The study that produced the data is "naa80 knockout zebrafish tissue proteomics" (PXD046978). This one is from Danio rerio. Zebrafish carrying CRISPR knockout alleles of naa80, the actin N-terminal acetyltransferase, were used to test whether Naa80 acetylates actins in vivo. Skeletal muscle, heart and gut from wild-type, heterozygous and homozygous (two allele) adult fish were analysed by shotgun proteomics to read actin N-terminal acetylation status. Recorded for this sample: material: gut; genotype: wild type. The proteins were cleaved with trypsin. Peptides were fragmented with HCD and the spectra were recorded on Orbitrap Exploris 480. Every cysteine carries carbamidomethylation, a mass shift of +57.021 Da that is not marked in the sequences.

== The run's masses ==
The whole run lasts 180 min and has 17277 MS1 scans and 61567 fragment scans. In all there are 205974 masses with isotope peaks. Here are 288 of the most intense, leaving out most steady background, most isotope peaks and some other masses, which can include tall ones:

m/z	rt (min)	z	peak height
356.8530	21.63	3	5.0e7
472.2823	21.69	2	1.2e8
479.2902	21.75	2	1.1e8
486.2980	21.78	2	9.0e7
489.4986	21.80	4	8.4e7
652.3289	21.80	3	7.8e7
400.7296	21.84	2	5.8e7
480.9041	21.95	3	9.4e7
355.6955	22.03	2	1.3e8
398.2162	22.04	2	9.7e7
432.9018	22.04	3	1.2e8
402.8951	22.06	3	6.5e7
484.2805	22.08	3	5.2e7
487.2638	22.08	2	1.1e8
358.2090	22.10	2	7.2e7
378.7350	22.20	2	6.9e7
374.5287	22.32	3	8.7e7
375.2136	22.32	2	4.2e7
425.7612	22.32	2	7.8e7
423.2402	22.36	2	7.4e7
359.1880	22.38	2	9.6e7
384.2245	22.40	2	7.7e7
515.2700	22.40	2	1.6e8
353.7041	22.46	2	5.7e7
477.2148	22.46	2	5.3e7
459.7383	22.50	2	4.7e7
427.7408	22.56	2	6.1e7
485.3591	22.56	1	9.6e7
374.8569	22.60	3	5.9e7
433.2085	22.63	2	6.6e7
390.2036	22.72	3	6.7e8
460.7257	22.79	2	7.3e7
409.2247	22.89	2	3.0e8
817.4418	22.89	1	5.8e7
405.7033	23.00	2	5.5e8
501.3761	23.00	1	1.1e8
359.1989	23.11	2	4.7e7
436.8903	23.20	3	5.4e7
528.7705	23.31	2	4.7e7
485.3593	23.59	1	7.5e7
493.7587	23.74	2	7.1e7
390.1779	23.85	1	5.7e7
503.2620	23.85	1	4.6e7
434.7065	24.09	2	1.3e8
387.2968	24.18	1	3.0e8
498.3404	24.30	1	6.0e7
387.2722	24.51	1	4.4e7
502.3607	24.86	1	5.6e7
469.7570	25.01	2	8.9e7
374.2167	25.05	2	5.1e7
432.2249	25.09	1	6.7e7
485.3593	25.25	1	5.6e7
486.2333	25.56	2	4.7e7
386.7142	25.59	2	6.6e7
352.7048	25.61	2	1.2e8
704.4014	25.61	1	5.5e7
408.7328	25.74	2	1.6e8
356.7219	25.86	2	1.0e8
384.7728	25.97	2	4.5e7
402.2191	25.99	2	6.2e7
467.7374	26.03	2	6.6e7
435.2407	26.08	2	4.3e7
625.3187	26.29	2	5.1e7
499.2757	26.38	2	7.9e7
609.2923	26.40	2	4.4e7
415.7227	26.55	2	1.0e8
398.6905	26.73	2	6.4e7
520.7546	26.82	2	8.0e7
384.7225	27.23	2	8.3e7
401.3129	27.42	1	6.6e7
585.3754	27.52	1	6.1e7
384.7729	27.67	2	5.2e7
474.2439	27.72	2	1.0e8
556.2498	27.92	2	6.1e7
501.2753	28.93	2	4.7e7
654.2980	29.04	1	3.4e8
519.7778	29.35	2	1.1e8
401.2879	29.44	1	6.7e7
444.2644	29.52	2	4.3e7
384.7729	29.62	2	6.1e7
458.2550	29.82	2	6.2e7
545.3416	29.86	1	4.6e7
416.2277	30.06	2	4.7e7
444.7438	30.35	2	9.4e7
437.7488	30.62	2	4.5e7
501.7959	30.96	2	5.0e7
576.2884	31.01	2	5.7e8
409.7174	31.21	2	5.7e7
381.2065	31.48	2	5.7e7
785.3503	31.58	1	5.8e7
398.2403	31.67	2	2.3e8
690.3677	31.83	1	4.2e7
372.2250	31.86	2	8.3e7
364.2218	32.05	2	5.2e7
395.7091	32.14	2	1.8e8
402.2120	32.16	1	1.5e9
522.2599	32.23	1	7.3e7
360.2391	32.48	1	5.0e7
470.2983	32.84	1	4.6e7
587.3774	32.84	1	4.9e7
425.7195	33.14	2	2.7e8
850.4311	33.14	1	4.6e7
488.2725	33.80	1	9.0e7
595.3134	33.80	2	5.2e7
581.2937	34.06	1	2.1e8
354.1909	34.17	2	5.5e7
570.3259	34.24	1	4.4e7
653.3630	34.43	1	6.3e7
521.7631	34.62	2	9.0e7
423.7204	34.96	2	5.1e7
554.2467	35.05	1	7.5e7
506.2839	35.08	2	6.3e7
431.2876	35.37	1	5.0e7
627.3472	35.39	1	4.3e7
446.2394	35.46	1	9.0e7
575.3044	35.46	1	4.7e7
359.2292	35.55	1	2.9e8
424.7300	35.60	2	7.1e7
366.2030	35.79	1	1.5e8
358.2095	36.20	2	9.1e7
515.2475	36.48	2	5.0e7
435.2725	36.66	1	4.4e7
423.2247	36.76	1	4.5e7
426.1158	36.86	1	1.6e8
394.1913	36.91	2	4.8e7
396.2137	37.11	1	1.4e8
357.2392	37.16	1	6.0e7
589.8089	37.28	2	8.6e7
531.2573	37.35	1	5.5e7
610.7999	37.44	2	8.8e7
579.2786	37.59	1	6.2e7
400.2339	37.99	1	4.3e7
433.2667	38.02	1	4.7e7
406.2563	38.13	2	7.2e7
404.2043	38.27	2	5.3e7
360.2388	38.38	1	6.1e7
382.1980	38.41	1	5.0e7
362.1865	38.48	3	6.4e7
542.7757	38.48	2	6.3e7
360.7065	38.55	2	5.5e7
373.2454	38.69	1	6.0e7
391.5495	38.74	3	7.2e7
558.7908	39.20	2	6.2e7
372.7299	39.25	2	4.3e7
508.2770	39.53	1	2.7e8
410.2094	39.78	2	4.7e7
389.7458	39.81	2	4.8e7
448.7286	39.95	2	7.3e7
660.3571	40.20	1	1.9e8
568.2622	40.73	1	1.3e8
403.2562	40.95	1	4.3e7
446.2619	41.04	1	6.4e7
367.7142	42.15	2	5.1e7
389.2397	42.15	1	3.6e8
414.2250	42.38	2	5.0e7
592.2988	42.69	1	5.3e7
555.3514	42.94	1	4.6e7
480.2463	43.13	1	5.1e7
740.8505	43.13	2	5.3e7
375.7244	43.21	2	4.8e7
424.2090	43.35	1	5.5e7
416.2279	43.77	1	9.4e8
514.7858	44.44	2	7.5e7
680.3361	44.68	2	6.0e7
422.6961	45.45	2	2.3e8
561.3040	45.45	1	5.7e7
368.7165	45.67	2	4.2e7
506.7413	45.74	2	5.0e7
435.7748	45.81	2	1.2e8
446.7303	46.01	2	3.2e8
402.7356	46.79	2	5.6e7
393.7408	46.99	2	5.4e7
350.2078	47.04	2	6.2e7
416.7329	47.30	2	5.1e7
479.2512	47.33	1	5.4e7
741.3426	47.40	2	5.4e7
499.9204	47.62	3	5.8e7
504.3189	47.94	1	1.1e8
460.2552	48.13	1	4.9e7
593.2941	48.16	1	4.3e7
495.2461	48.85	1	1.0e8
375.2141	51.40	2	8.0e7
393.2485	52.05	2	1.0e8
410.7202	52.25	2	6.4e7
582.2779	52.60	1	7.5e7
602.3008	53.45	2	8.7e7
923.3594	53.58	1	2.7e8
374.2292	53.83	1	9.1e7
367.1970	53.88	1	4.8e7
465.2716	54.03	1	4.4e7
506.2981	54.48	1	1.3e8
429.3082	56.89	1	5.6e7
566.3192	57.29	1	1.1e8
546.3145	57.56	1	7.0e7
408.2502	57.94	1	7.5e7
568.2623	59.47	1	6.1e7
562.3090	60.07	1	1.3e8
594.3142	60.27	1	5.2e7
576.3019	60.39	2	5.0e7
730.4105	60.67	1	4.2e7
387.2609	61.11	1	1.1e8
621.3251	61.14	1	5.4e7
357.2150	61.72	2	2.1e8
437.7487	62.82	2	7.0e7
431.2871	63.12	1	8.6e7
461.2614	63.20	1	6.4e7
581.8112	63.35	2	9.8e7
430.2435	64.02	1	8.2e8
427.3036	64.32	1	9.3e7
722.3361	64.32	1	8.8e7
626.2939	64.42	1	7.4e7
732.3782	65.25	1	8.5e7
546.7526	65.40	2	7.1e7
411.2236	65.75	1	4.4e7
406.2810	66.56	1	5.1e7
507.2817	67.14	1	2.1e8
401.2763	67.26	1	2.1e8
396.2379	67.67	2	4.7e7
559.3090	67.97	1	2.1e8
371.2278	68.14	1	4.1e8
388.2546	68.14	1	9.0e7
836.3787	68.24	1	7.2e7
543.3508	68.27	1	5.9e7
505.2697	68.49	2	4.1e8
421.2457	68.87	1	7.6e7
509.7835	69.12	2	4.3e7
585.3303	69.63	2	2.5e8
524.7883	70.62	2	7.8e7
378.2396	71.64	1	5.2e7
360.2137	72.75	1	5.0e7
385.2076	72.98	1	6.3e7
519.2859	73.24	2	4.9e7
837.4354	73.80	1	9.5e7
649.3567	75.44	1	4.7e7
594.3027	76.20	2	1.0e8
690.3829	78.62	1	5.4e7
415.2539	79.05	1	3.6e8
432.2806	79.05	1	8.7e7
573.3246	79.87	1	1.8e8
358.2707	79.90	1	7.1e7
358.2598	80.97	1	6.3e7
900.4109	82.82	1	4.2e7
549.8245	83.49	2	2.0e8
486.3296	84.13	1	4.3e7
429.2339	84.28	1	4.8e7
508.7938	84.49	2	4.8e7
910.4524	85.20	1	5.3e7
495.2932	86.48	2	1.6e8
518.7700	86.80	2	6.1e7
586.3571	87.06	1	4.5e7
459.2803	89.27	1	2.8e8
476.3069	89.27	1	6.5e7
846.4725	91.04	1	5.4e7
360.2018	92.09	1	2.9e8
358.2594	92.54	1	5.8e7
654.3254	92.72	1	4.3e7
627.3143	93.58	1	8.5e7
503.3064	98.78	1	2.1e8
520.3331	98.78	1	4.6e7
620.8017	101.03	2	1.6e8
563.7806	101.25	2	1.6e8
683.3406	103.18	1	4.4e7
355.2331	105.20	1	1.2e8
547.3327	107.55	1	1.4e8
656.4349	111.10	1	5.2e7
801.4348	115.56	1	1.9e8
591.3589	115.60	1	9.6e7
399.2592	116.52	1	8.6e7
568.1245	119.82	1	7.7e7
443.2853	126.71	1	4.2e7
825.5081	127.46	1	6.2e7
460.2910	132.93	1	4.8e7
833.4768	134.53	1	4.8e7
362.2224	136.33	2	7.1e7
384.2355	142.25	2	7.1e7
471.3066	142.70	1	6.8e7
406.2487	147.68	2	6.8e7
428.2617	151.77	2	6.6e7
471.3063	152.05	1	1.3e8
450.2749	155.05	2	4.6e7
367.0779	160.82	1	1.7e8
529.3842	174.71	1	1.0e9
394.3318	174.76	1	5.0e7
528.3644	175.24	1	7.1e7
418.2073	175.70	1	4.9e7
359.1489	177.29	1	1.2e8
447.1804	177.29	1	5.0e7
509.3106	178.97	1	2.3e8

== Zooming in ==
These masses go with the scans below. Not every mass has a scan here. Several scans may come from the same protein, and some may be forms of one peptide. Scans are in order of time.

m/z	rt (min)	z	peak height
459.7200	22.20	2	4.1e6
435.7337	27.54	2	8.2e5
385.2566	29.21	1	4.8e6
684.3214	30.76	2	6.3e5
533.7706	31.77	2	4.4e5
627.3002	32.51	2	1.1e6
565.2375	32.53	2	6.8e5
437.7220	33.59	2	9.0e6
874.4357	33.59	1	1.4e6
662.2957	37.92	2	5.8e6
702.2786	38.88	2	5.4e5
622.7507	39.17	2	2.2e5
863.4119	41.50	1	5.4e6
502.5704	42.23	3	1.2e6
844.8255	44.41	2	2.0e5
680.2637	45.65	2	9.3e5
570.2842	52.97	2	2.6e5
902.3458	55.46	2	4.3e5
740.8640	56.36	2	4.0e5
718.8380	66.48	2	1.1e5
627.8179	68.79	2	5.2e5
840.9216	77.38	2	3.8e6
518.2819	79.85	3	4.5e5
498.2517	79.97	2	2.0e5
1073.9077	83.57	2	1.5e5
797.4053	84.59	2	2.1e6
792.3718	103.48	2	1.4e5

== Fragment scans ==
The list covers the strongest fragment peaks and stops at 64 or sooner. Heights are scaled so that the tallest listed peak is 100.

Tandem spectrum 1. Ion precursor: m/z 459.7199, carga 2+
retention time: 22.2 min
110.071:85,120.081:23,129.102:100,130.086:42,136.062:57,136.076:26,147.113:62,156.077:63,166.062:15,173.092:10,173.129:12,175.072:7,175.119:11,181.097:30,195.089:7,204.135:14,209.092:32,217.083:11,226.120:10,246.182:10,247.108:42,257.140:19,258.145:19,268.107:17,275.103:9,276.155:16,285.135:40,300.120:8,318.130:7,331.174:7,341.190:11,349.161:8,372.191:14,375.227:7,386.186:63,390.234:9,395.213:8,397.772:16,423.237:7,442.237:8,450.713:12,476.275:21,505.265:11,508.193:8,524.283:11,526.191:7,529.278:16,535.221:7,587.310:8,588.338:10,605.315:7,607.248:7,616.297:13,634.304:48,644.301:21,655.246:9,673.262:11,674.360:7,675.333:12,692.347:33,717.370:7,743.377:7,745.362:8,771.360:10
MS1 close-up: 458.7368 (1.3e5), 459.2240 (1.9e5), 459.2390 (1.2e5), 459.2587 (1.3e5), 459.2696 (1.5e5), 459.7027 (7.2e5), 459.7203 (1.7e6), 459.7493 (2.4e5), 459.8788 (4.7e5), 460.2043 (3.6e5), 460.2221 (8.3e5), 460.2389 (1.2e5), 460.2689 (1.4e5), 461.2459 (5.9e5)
Leading candidate: FHEDGSVK
Certainty: secure, 99%
Fragment ions: 147.11: y1 | 246.18: y2 | 390.23: y4 | 505.27: y5 | 634.30: y6 | 771.36: y7 | 386.19: y7(2+) | 285.14: b2 | 673.26: b6 | 129.10: y1-H2O | 130.09: y1-NH3 | 616.30: y6-H2O | 655.25: b6-H2O | 257.14: a2 | 450.71: precursor-H2O(2+) | 110.07: immonium H | 120.08: immonium F

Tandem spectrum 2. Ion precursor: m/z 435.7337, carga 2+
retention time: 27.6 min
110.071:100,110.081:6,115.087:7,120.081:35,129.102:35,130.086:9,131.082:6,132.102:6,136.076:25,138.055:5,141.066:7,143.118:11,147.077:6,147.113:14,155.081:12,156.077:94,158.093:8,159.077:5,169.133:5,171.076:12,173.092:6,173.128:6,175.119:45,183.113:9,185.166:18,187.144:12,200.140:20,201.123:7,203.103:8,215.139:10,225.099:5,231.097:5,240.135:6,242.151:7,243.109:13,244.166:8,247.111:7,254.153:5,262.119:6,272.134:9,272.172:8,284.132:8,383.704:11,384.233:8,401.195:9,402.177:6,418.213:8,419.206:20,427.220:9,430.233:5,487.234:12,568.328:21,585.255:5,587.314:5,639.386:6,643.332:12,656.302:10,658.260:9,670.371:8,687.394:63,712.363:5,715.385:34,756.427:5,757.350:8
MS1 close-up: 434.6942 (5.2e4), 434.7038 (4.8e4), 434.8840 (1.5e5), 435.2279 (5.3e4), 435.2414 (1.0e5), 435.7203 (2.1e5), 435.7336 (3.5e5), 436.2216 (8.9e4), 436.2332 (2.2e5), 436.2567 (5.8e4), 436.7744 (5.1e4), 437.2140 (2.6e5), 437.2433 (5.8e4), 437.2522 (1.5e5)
Leading candidate: NIRPSFH
Certainty: probable, 95%
Fragment ions: 156.08: y1 | 487.23: y4 | 643.33: y5 | 756.43: y6 | 384.23: b3 | 568.33: b5 | 715.39: b6 | 200.14: a2 | 687.39: a6 | 427.22: precursor-NH3(2+) | 110.07: immonium H | 120.08: immonium F

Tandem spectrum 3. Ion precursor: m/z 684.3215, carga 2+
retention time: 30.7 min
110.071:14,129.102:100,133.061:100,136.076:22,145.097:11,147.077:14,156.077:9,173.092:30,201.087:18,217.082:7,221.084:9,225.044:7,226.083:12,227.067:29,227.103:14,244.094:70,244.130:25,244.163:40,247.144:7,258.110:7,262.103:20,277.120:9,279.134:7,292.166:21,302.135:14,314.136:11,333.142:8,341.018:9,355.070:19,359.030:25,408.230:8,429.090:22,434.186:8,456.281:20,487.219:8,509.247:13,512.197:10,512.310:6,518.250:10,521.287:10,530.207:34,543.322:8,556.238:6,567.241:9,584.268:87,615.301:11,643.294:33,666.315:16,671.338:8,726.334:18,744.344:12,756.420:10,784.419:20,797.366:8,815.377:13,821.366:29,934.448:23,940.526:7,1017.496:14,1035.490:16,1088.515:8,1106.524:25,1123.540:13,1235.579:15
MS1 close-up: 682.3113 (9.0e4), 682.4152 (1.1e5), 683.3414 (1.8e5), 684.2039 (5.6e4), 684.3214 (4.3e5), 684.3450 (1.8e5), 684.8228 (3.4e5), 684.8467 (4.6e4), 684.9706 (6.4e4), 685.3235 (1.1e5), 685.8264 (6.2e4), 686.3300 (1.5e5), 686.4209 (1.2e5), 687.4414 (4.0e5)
Leading candidate: YKPESSEITAEN
Certainty: secure, 99%
Fragment ions: 133.06: y1 | 262.10: y2 | 333.14: y3 | 434.19: y4 | 292.17: b2 | 821.37: b7 | 934.45: b8 | 1035.49: b9 | 518.25: b9(2+) | 1106.52: b10 | 1235.58: b11 | 244.09: y2-H2O | 1017.50: b9-H2O | 509.25: b9-H2O(2+) | 1088.52: b10-H2O | 302.14: TAE internal | 314.14: PES internal | 530.21: PESSE internal | 643.29: PESSEI internal | 136.08: immonium Y

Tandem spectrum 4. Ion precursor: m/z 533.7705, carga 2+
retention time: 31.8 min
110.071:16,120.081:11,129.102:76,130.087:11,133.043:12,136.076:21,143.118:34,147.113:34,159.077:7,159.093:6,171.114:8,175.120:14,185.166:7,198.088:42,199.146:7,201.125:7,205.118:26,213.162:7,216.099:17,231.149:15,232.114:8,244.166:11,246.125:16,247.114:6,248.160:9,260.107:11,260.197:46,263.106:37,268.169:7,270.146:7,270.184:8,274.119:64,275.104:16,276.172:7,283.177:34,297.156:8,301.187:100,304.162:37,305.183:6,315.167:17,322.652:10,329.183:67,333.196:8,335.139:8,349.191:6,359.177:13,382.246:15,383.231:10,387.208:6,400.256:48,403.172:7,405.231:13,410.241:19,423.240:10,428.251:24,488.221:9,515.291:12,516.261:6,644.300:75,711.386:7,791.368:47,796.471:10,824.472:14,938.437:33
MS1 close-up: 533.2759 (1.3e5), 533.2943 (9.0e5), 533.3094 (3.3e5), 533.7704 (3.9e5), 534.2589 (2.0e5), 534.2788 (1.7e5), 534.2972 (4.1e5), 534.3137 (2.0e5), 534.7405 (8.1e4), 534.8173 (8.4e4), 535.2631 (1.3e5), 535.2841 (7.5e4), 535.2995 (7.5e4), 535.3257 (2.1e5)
Leading candidate: KFFPAGDER
Certainty: secure, 99%
Fragment ions: 175.12: y1 | 304.16: y2 | 644.30: y6 | 322.65: y6(2+) | 791.37: y7 | 938.44: y8 | 276.17: b2 | 423.24: b3 | 405.23: b3-H2O | 120.08: immonium F

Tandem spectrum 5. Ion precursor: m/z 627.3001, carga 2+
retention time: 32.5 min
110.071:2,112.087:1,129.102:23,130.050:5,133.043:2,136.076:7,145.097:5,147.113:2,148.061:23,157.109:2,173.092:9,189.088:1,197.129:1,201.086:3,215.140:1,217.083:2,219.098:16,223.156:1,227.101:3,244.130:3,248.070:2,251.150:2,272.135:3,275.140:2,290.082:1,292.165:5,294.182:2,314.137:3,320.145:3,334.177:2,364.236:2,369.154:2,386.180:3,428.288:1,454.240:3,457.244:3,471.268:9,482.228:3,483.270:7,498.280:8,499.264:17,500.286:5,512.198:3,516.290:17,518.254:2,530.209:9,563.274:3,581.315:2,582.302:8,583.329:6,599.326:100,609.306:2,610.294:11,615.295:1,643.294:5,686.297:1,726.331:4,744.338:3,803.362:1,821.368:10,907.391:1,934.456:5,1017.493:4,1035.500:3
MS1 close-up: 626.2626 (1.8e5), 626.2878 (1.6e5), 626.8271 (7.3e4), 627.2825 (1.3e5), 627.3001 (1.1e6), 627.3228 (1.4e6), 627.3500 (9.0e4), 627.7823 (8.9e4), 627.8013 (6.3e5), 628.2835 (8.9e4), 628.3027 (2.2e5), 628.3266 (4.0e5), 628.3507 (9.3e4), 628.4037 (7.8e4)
Against scan 3, the neutral mass is about 114.04 Da lighter. The peaks in common include that scan's b2, b7, b8 and b9. Shifted by that mass: scan 3's y2 to 148.06 (y1 here), y3 to 219.10 (y2 here), y4 to 320.15 (y3 here).
Leading candidate: YKPESSEITAE
Certainty: secure, 99%
Fragment ions: 148.06: y1 | 219.10: y2 | 320.15: y3 | 292.17: b2 | 821.37: b7 | 934.46: b8 | 1035.50: b9 | 130.05: y1-H2O | 201.09: y2-H2O | 275.14: b2-NH3 | 803.36: b7-H2O | 1017.49: b9-H2O | 314.14: PES internal | 530.21: PESSE internal | 643.29: PESSEI internal | 136.08: immonium Y

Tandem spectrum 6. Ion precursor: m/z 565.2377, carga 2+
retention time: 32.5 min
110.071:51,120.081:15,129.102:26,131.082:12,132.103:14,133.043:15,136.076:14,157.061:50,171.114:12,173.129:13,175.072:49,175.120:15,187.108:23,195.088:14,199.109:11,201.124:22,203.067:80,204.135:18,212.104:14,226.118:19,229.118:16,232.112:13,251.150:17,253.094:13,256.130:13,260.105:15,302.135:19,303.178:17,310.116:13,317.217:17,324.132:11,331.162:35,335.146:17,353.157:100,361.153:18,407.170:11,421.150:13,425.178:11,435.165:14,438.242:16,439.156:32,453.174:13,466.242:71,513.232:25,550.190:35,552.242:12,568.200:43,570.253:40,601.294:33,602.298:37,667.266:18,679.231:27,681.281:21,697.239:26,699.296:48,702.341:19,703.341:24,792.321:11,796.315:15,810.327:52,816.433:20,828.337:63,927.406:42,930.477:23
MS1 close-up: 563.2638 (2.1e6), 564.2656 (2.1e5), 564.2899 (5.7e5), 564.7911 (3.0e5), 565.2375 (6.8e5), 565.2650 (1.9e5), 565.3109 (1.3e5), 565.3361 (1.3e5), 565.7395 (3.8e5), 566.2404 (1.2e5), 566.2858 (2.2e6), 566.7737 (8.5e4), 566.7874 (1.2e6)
Leading candidate: SDVEEGHDEL
Certainty: secure, 99%
Fragment ions: 132.10: y1 | 513.23: y4 | 570.25: y5 | 699.30: y6 | 828.34: y7 | 927.41: y8 | 203.07: b2 | 302.14: b3 | 435.17: b8(2+) | 552.24: y5-H2O | 681.28: y6-H2O | 810.33: y7-H2O | 175.07: a2 | 310.12: GHD internal | 324.13: EGH internal | 439.16: EGHD internal | 453.17: EEGH internal | 110.07: immonium H

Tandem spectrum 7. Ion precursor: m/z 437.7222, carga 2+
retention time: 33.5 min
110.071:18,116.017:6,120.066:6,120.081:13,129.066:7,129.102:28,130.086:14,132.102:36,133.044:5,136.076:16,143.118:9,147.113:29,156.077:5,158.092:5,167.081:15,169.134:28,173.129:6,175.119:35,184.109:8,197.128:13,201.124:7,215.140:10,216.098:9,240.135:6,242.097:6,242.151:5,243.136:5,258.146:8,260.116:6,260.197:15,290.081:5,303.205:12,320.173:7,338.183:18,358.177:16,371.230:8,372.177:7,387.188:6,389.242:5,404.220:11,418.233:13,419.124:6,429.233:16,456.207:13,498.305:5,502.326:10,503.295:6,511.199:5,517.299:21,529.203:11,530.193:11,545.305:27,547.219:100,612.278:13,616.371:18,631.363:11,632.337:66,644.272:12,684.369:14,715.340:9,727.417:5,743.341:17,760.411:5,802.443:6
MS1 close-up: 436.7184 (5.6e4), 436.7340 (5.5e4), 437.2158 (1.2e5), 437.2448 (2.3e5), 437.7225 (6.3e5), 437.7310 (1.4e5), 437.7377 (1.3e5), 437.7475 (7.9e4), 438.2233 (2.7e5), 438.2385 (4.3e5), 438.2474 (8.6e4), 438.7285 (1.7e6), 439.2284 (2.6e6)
Leading candidate: KEECPVI
Certainty: probable, 95%
Fragment ions: 132.10: y1 | 258.15: b2 | 387.19: b3 | 547.22: b4 | 644.27: b5 | 743.34: b6 | 372.18: b6(2+) | 240.14: b2-H2O | 529.20: b4-H2O | 530.19: b4-NH3 | 419.12: EEC internal | 133.04: immonium C(cam)

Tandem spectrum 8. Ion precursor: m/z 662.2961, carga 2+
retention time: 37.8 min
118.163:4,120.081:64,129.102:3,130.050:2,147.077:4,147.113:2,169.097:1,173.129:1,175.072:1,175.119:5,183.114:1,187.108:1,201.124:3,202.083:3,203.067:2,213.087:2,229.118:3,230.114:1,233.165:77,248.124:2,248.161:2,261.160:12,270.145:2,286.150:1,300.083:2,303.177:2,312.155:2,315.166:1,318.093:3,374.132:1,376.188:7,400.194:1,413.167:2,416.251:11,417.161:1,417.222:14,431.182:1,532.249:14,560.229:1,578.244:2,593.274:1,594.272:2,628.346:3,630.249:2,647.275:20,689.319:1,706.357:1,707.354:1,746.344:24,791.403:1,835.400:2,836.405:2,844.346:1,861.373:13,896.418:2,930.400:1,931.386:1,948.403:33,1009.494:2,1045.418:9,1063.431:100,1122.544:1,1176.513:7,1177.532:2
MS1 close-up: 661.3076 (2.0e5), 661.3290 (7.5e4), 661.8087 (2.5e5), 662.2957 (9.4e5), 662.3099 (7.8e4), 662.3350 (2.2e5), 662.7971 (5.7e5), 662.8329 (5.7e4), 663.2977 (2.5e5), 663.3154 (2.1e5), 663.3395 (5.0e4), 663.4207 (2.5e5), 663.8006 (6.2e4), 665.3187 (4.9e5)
Leading candidate: FIDSDVDDNQR
Certainty: secure, 99%
Fragment ions: 175.12: y1 | 303.18: y2 | 417.22: y3 | 532.25: y4 | 647.28: y5 | 746.34: y6 | 861.37: y7 | 948.40: y8 | 1063.43: y9 | 1176.51: y10 | 261.16: b2 | 376.19: b3 | 578.24: b5 | 286.15: y2-NH3 | 400.19: y3-NH3 | 630.25: y5-NH3 | 844.35: y7-NH3 | 930.40: y8-H2O | 1045.42: y9-H2O | 233.17: a2 | 175.07: DS-CO internal | 201.12: ID-CO internal | 203.07: DS internal | 229.12: ID internal | 300.08: DSD-H2O internal | 318.09: DSD internal | 417.16: DSDV internal | 120.08: immonium F

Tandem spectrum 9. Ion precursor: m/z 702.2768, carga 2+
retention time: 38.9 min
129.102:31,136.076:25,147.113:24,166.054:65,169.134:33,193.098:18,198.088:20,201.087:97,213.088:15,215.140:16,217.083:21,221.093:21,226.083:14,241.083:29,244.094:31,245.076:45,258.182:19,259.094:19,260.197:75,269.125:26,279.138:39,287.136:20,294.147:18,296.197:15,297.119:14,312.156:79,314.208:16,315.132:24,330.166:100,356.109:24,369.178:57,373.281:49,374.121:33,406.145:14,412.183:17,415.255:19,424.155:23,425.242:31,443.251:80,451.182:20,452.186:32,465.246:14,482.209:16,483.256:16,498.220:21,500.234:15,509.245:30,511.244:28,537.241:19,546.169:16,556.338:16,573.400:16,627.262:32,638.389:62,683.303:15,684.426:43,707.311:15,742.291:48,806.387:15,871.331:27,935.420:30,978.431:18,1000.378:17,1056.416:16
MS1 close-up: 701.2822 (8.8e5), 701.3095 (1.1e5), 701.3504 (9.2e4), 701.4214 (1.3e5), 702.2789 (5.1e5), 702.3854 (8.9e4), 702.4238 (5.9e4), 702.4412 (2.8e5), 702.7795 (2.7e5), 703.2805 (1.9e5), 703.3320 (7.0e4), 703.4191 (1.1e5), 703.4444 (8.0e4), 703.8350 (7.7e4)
Leading candidate: EGGAPVGDEEDEEA
Certainty: probable, 85%
Fragment ions: 244.09: b3 | 315.13: b4 | 412.18: b5 | 683.30: b8 | 1056.42: b11 | 201.09: y2-H2O | 226.08: b3-H2O | 297.12: b4-H2O | 287.14: a4

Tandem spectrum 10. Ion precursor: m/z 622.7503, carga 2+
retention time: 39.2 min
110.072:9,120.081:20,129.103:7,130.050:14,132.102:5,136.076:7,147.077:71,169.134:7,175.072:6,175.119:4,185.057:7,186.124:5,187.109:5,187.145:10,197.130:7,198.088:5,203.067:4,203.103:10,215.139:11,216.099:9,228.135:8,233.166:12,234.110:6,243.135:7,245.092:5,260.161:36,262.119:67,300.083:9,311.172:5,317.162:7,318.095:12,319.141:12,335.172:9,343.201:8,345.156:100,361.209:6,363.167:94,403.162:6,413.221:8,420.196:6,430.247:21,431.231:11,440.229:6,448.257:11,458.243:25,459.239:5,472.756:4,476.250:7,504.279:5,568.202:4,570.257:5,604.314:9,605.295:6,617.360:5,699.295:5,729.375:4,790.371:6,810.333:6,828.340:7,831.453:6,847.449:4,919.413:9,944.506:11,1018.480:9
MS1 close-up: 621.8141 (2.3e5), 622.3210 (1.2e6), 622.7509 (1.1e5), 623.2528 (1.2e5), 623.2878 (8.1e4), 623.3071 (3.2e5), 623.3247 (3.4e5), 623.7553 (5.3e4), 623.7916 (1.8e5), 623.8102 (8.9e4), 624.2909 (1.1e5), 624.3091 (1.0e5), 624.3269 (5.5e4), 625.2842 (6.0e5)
Relative to scan 6, this peptide measures about 115.03 Da heavier. Shared peaks include scan 6's y1, y5, y6 and y7. Moved by the same mass: scan 6's b2 to 318.10 (b3 here).
Leading candidate: DSDVEEGHDEL
Certainty: probable, 90%
Fragment ions: 132.10: y1 | 570.26: y5 | 699.30: y6 | 828.34: y7 | 203.07: b2 | 318.10: b3 | 243.14: y2-H2O | 810.33: y7-H2O | 185.06: b2-H2O | 300.08: b3-H2O | 175.07: a2 | 110.07: immonium H

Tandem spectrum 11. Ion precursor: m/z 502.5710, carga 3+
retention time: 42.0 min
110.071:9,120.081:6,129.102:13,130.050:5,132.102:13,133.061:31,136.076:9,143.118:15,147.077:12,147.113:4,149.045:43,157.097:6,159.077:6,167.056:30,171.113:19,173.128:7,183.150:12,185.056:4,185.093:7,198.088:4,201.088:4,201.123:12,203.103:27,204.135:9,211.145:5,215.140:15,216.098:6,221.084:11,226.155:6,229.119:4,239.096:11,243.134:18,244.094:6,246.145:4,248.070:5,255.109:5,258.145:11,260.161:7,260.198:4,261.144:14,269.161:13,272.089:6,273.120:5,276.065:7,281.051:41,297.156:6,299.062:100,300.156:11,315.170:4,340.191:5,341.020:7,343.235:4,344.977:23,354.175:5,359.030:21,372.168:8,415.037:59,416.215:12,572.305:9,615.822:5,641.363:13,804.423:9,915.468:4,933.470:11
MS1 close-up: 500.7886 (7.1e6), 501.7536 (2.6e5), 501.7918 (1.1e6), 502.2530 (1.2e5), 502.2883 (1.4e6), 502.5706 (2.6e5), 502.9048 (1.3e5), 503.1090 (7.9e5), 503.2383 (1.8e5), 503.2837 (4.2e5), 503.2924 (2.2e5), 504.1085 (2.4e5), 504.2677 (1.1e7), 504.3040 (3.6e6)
Leading candidate: DCSPIEYPKPDGK
Certainty: probable, 90%
Fragment ions: 147.11: y1 | 204.14: y2 | 416.22: y4 | 641.36: y6 | 804.42: y7 | 933.47: y8 | 572.31: y10(2+) | 615.82: y11(2+) | 276.07: b2 | 129.10: y1-H2O | 248.07: a2 | 136.08: immonium Y

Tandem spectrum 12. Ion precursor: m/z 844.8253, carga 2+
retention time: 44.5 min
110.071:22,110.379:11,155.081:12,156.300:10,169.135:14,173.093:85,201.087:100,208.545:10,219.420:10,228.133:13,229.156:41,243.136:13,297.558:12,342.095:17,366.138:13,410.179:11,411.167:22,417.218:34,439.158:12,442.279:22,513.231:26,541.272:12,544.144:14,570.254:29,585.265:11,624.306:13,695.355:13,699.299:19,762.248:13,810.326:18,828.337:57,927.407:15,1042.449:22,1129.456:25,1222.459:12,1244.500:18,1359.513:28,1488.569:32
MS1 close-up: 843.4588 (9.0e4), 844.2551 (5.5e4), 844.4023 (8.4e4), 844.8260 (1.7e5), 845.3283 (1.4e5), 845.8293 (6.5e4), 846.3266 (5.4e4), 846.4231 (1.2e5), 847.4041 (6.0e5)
Against scan 10, this peptide measures about 444.15 Da heavier. Shared peaks include that scan's y5, y6 and y7. Shifted by that mass: scan 10's b3 to 762.25 (b7 here).
Leading candidate: AEEDDSDVEEGHDEL
Certainty: secure, 99%
Fragment ions: 513.23: y4 | 570.25: y5 | 699.30: y6 | 828.34: y7 | 927.41: y8 | 1042.45: y9 | 1129.46: y10 | 1244.50: y11 | 1359.51: y12 | 1488.57: y13 | 201.09: b2 | 762.25: b7 | 243.14: y2-H2O | 810.33: y7-H2O | 173.09: a2 | 439.16: EGHD internal | 110.07: immonium H

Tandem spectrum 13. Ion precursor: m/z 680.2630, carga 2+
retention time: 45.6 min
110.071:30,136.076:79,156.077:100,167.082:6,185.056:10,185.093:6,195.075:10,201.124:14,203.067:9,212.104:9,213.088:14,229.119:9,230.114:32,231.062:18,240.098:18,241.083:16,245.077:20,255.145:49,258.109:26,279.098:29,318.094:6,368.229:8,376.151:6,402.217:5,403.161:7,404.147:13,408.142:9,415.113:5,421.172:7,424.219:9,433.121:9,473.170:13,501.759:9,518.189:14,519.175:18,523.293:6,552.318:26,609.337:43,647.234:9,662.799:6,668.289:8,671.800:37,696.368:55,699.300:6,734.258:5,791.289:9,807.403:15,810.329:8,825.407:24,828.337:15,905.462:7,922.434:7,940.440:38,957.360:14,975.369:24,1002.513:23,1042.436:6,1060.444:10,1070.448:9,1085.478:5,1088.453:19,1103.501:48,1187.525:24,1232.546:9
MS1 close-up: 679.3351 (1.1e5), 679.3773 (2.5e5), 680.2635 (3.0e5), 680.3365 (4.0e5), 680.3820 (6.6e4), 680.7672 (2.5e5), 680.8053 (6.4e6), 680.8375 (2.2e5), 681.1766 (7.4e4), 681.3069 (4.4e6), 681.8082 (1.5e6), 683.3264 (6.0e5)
Relative to scan 10, this peptide measures about 115.03 Da heavier. Shared peaks include scan 10's y6 and y7. Shifted by that mass: scan 10's b2 to 318.09 (b3 here), b3 to 433.12 (b4 here).
Leading candidate: DDSDVEEGHDEL
Certainty: probable, 85%
Fragment ions: 699.30: y6 | 828.34: y7 | 1042.44: y9 | 231.06: b2 | 318.09: b3 | 433.12: b4 | 810.33: y7-H2O | 415.11: b4-H2O | 203.07: a2 | 110.07: immonium H

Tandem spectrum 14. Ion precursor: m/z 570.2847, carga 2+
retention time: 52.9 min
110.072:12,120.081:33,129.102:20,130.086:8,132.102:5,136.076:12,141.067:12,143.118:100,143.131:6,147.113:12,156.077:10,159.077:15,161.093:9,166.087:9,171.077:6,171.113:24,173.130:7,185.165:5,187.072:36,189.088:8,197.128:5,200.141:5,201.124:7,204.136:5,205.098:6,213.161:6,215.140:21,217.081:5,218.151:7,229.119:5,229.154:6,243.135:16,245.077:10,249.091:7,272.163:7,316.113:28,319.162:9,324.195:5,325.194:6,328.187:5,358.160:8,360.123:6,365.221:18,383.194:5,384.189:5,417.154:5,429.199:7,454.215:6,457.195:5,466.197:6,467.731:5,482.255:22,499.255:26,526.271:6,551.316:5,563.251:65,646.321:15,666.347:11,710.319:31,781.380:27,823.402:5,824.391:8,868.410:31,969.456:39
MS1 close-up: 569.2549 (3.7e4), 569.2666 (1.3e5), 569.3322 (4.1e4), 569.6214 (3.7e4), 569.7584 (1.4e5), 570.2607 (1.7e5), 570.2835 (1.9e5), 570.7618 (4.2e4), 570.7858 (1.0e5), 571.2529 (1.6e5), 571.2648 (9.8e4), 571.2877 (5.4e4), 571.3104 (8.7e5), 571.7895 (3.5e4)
Leading candidate: GITSDDSVFAK
Certainty: secure, 99%
Fragment ions: 147.11: y1 | 218.15: y2 | 365.22: y3 | 551.32: y5 | 666.35: y6 | 781.38: y7 | 868.41: y8 | 969.46: y9 | 171.11: b2 | 272.16: b3 | 129.10: y1-H2O | 130.09: y1-NH3 | 200.14: y2-H2O | 201.12: y2-NH3 | 143.12: a2 | 120.08: immonium F

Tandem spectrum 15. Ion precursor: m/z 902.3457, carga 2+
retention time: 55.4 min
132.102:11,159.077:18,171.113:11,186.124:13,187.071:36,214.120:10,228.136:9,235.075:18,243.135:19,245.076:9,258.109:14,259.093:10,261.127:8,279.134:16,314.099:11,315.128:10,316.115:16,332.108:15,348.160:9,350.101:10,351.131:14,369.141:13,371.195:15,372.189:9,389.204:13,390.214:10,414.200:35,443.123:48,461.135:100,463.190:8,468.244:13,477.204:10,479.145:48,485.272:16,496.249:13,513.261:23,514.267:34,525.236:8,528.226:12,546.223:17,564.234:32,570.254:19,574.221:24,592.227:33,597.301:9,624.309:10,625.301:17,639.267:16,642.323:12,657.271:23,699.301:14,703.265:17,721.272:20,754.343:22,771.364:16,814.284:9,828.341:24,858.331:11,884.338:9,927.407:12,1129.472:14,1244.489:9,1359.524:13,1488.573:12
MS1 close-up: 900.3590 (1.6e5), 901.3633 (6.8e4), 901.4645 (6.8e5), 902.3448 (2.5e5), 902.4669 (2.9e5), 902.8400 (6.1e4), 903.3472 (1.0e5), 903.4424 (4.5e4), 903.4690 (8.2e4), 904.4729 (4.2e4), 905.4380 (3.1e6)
Compared with scan 12, this peptide measures about 115.04 Da heavier. Recurring here: scan 12's y5, y6, y7, y8, y10, y11, y12 and y13.
Leading candidate: DAEEDDSDVEEGHDEL
Certainty: probable, 90%
Fragment ions: 132.10: y1 | 570.25: y5 | 699.30: y6 | 828.34: y7 | 927.41: y8 | 1129.47: y10 | 1244.49: y11 | 1359.52: y12 | 1488.57: y13 | 187.07: b2 | 316.12: b3 | 243.14: y2-H2O | 159.08: a2

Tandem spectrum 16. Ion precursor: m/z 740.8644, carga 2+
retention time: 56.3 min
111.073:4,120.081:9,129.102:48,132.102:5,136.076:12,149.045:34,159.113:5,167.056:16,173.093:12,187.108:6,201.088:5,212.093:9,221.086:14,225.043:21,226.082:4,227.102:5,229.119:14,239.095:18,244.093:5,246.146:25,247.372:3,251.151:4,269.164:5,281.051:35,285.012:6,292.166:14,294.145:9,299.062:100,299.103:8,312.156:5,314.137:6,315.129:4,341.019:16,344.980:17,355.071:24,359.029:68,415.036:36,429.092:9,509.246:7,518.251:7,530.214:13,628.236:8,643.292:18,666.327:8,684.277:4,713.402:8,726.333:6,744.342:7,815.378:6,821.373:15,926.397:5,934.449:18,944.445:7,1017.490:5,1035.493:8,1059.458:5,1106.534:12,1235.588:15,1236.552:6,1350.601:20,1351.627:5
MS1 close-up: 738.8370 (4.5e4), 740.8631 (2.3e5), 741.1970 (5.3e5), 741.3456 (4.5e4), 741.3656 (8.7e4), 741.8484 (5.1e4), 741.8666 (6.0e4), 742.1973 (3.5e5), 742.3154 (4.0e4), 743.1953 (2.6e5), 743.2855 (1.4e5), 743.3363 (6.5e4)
Relative to scan 3, this peptide measures about 113.09 Da heavier. The peaks in common include scan 3's b2, b7, b8, b9, b9(2+), b10 and b11. Shifted by that mass: that scan's y1 to 246.15 (y2 here).
Leading candidate: YKPESSEITAENI
Certainty: secure, 99%
Fragment ions: 132.10: y1 | 246.15: y2 | 292.17: b2 | 821.37: b7 | 934.45: b8 | 1035.49: b9 | 518.25: b9(2+) | 1106.53: b10 | 1235.59: b11 | 229.12: y2-NH3 | 1017.49: b9-H2O | 509.25: b9-H2O(2+) | 136.08: immonium Y

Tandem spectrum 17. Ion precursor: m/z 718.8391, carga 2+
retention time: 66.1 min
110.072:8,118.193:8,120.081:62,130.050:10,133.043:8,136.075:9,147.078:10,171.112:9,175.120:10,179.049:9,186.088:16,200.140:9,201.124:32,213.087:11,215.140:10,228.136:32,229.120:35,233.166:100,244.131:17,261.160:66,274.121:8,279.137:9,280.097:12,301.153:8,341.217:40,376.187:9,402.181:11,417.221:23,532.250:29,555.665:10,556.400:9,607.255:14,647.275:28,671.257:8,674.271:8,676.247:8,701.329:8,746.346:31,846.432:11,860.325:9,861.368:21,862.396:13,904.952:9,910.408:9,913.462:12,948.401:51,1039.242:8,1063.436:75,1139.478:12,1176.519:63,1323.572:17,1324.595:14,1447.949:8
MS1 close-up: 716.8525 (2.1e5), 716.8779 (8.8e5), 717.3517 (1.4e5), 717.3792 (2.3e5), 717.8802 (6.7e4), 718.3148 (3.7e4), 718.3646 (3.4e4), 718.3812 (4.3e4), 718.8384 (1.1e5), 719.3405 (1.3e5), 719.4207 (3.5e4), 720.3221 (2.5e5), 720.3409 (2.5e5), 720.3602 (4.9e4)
Relative to scan 8, the neutral mass is about 113.09 Da heavier. Shared peaks include that scan's y3, y4, y5, y6, y7, y8, y9 and y10.
Leading candidate: IFIDSDVDDNQR
Certainty: secure, 99%
Fragment ions: 175.12: y1 | 417.22: y3 | 532.25: y4 | 647.28: y5 | 746.35: y6 | 861.37: y7 | 948.40: y8 | 1063.44: y9 | 1176.52: y10 | 1323.57: y11 | 261.16: b2 | 233.17: a2 | 201.12: ID-CO internal | 229.12: ID internal | 376.19: FID internal | 120.08: immonium F

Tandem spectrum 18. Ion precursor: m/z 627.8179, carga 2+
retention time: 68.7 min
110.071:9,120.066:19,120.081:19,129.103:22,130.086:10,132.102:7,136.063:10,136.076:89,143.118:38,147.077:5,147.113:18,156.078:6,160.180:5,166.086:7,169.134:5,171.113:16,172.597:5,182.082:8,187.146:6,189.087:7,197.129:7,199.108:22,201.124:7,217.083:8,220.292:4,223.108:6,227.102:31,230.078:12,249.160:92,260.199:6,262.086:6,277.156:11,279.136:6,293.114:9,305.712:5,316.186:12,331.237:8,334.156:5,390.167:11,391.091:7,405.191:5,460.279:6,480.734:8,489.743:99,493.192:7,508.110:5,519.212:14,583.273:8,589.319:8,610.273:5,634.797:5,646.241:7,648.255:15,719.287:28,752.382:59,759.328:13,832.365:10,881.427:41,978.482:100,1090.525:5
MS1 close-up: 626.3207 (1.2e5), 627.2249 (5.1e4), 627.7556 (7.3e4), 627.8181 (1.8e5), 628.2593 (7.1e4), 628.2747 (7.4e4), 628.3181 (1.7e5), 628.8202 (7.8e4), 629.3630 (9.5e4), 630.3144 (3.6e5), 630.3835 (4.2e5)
Leading candidate: YIPEYEEALK
Certainty: secure, 99%
Fragment ions: 147.11: y1 | 260.20: y2 | 331.24: y3 | 460.28: y4 | 589.32: y5 | 752.38: y6 | 881.43: y7 | 978.48: y8 | 489.74: y8(2+) | 277.16: b2 | 129.10: y1-H2O | 130.09: y1-NH3 | 480.73: y8-H2O(2+) | 1090.53: b9-H2O | 249.16: a2 | 199.11: PE-CO internal | 227.10: PE internal | 293.11: EY internal | 390.17: PEY internal | 493.19: YEEA internal | 519.21: PEYE internal | 648.26: PEYEE internal | 719.29: PEYEEA internal | 136.08: immonium Y

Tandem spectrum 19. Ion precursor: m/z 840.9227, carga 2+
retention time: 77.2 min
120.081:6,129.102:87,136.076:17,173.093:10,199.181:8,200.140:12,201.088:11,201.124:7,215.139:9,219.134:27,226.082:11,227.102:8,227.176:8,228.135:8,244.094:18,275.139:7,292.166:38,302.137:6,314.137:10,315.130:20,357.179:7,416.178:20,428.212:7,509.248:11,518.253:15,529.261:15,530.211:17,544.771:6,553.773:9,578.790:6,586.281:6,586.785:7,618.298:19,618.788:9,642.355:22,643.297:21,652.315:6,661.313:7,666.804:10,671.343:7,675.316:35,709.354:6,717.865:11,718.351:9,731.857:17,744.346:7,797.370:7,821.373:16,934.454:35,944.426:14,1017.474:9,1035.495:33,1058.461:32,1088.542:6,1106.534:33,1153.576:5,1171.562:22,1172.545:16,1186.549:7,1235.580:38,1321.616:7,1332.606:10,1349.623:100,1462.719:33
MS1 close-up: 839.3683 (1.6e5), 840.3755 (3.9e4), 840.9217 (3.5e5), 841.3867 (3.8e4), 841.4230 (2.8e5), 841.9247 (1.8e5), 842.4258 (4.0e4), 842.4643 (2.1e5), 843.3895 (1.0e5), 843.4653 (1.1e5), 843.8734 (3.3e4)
Compared with scan 16, this peptide measures about 200.12 Da heavier. Shared peaks include that scan's b2, b7, b8, b9, b10 and b11. Moved by the same mass, divided by the ion's charge: scan 16's b9(2+) to 618.30 (b11(2+) here).
Leading candidate: YKPESSEITAENIIS
Certainty: secure, 99%
Fragment ions: 219.13: y2 | 292.17: b2 | 821.37: b7 | 934.45: b8 | 1035.50: b9 | 1106.53: b10 | 553.77: b10(2+) | 1235.58: b11 | 618.30: b11(2+) | 1349.62: b12 | 675.32: b12(2+) | 1462.72: b13 | 731.86: b13(2+) | 201.12: y2-H2O | 275.14: b2-NH3 | 509.25: b9-H2O(2+) | 544.77: b10-H2O(2+) | 1332.61: b12-NH3 | 666.80: b12-NH3(2+) | 173.09: TA internal | 199.18: II-CO internal | 200.14: NI-CO internal | 201.09: AE internal | 215.14: IT internal | 226.08: EN-H2O internal | 227.10: PE internal | 227.18: II internal | 228.14: NI internal | 244.09: EN internal | 302.14: TAE internal | 314.14: PES internal | 315.13: AEN internal | 357.18: ENI internal | 416.18: TAEN internal | 428.21: AENI internal | 530.21: PESSE internal | 643.30: PESSEI internal | 136.08: immonium Y

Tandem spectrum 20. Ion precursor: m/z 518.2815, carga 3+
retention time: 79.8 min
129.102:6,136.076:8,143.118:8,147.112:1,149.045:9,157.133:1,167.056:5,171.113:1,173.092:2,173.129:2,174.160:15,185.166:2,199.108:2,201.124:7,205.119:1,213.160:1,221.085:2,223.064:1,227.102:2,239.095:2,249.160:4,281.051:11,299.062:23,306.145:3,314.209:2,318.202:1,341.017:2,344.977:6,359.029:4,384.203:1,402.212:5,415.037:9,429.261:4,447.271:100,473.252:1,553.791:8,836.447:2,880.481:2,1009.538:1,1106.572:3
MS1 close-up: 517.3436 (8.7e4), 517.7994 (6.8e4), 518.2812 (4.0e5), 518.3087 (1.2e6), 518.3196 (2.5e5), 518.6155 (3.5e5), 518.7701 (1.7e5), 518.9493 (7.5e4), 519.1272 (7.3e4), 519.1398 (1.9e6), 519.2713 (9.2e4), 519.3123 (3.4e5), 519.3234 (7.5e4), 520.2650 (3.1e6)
Leading candidate: GLYIPEYEEALKK
Certainty: favoured, 80%
Fragment ions: 147.11: y1 | 880.48: y7 | 1009.54: y8 | 1106.57: y9 | 553.79: y9(2+) | 171.11: b2 | 129.10: y1-H2O | 143.12: a2 | 136.08: immonium Y

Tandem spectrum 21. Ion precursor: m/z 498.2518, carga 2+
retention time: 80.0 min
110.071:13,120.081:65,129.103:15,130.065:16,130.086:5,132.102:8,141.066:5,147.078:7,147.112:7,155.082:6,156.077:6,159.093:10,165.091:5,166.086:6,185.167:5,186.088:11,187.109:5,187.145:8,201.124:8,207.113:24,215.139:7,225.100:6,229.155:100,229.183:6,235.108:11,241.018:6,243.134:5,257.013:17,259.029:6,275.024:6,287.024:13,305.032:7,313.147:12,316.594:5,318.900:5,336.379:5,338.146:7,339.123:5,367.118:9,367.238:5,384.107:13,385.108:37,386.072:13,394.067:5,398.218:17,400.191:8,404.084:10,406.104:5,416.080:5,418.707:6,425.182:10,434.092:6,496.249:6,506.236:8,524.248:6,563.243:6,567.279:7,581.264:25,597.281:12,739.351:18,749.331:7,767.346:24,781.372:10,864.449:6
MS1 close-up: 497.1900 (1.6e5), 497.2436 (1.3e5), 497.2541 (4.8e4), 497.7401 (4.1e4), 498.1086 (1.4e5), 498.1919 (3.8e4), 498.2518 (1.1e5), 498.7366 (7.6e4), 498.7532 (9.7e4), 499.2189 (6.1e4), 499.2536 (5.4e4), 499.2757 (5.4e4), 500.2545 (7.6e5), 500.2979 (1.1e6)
Leading candidate: AEHSVGWPL
Certainty: secure, 99%
Fragment ions: 132.10: y1 | 229.16: y2 | 398.22: y7(2+) | 338.15: b3 | 425.18: b4 | 524.25: b5 | 581.26: b6 | 767.35: b7 | 506.24: b5-H2O | 749.33: b7-H2O | 496.25: a5 | 739.35: a7 | 110.07: immonium H | 159.09: immonium W

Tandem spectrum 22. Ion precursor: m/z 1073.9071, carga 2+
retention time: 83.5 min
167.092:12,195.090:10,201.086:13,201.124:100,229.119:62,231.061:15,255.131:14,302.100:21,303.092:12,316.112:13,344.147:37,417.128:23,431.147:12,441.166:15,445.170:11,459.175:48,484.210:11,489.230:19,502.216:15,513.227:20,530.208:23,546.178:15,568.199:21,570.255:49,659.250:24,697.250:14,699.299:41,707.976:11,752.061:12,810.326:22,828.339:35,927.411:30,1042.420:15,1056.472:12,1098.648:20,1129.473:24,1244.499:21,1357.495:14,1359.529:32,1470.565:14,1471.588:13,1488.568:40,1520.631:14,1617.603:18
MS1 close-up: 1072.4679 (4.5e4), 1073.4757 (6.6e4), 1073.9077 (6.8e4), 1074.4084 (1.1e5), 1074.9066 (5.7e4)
Relative to scan 15, this peptide measures about 343.12 Da heavier. Shared peaks include scan 15's y5, y6, y7, y8, y10, y11, y12 and y13. Moved by the same mass: scan 15's b3 to 659.25 (b6 here).
Leading candidate: DLDDAEEDDSDVEEGHDEL
Certainty: secure, 99%
Fragment ions: 513.23: y4 | 570.26: y5 | 699.30: y6 | 828.34: y7 | 927.41: y8 | 1129.47: y10 | 1244.50: y11 | 1359.53: y12 | 1488.57: y13 | 1617.60: y14 | 229.12: b2 | 344.15: b3 | 459.18: b4 | 530.21: b5 | 659.25: b6 | 810.33: y7-H2O | 1470.57: y13-H2O | 441.17: b4-H2O | 201.12: a2 | 502.22: a5 | 167.09: GH-CO internal | 195.09: GH internal | 201.09: AE internal | 231.06: DD internal | 302.10: DDA internal

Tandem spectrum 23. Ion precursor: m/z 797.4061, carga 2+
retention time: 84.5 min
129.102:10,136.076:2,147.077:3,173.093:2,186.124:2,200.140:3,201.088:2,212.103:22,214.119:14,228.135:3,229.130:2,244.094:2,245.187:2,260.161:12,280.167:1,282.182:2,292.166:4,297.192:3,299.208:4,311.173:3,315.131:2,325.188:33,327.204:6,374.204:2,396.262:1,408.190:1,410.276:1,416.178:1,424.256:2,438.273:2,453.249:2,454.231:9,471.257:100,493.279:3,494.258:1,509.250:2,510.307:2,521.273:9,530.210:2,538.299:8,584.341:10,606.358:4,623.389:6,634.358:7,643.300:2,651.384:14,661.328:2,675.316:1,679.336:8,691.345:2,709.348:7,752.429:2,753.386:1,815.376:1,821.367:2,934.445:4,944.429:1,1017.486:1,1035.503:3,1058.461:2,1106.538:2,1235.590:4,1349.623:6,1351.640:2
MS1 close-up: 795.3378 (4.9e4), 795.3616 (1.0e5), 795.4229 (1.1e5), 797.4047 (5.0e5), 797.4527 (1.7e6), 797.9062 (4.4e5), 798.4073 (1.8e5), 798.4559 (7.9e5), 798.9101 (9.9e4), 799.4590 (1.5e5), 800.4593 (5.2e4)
Against scan 19, this peptide measures about 87.03 Da lighter. Recurring here: scan 19's b2, b7, b8, b9, b10, b11, b12 and b12(2+).
Leading candidate: YKPESSEITAENII
Certainty: probable, 90%
Fragment ions: 245.19: y2 | 292.17: b2 | 821.37: b7 | 934.45: b8 | 1035.50: b9 | 1106.54: b10 | 1235.59: b11 | 1349.62: b12 | 675.32: b12(2+) | 1017.49: b9-H2O | 509.25: b9-H2O(2+) | 136.08: immonium Y

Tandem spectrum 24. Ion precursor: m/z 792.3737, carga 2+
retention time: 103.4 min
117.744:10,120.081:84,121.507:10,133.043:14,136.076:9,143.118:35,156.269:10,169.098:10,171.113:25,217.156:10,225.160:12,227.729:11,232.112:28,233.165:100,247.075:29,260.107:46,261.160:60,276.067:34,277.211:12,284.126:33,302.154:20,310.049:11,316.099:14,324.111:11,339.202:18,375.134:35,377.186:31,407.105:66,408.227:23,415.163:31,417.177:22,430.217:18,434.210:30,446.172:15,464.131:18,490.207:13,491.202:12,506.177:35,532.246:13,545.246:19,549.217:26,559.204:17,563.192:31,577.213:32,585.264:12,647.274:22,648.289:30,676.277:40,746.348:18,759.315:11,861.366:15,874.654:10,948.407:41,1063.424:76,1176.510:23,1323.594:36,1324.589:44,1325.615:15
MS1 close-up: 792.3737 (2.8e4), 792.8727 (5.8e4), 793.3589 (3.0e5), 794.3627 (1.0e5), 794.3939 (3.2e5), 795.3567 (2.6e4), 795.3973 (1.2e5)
Against scan 17, this peptide measures about 147.07 Da heavier. The peaks in common include that scan's y4, y5, y6, y7, y8, y9, y10 and y11. Moved by the same mass: that scan's b2 to 408.23 (b3 here).
Leading candidate: FIFIDSDVDDNQR
Certainty: secure, 99%
Fragment ions: 532.25: y4 | 647.27: y5 | 746.35: y6 | 861.37: y7 | 948.41: y8 | 1063.42: y9 | 1176.51: y10 | 1323.59: y11 | 261.16: b2 | 408.23: b3 | 233.17: a2 | 120.08: immonium F | 1324.59: y11 M+1

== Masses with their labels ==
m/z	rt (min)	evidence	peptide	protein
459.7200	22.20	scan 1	FHEDGSVK	etfdh
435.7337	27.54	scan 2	NIRPSFH	etfdh
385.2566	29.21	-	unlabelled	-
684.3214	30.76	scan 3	YKPESSEITAEN	p4hb
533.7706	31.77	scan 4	KFFPAGDER	p4hb
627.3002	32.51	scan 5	YKPESSEITAE	p4hb
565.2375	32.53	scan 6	SDVEEGHDEL	p4hb
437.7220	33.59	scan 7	KEECPVI	p4hb
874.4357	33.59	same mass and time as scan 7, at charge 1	KEECPVI	p4hb
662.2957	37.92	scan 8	FIDSDVDDNQR	p4hb
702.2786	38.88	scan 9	EGGAPVGDEEDEEA	p4hb
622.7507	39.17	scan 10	DSDVEEGHDEL	p4hb
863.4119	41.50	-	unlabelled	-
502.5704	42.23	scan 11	DCSPIEYPKPDGK	etfdh
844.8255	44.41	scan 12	AEEDDSDVEEGHDEL	p4hb
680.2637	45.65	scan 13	DDSDVEEGHDEL	p4hb
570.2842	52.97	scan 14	GITSDDSVFAK	p4hb
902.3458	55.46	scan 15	DAEEDDSDVEEGHDEL	p4hb
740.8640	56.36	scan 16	YKPESSEITAENI	p4hb
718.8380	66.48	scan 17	IFIDSDVDDNQR	p4hb
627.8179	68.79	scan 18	YIPEYEEALK	etfdh
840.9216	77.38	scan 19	YKPESSEITAENIIS	p4hb
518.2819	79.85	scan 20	GLYIPEYEEALKK (uncertain)	etfdh, if the peptide is right
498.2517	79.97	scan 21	AEHSVGWPL	etfdh
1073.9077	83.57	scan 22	DLDDAEEDDSDVEEGHDEL	p4hb
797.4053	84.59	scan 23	YKPESSEITAENII	p4hb
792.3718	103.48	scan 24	FIFIDSDVDDNQR	p4hb

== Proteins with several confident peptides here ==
- Scans 1, 2, 11, 18 and 21: 5 peptides of Electron transfer flavoprotein-ubiquinone oxidoreductase (etfdh, Q66I16). These scans cover residues 205-212, 291-299, 431-440, 453-459 and 501-513 of its 617 residues. Scan 20 may belong here too.
- Scans 3, 4, 5, 6, 7, 8, 9, 10, 12, 13, 14, 15, 16, 17, 19, 22, 23 and 24: 18 peptides of Protein disulfide-isomerase (p4hb, A0A0R4IPV5). These scans cover residues 183-193, 286-298, 307-313, 325-339, 442-450, 474-487 and 491-509 of its 509 residues.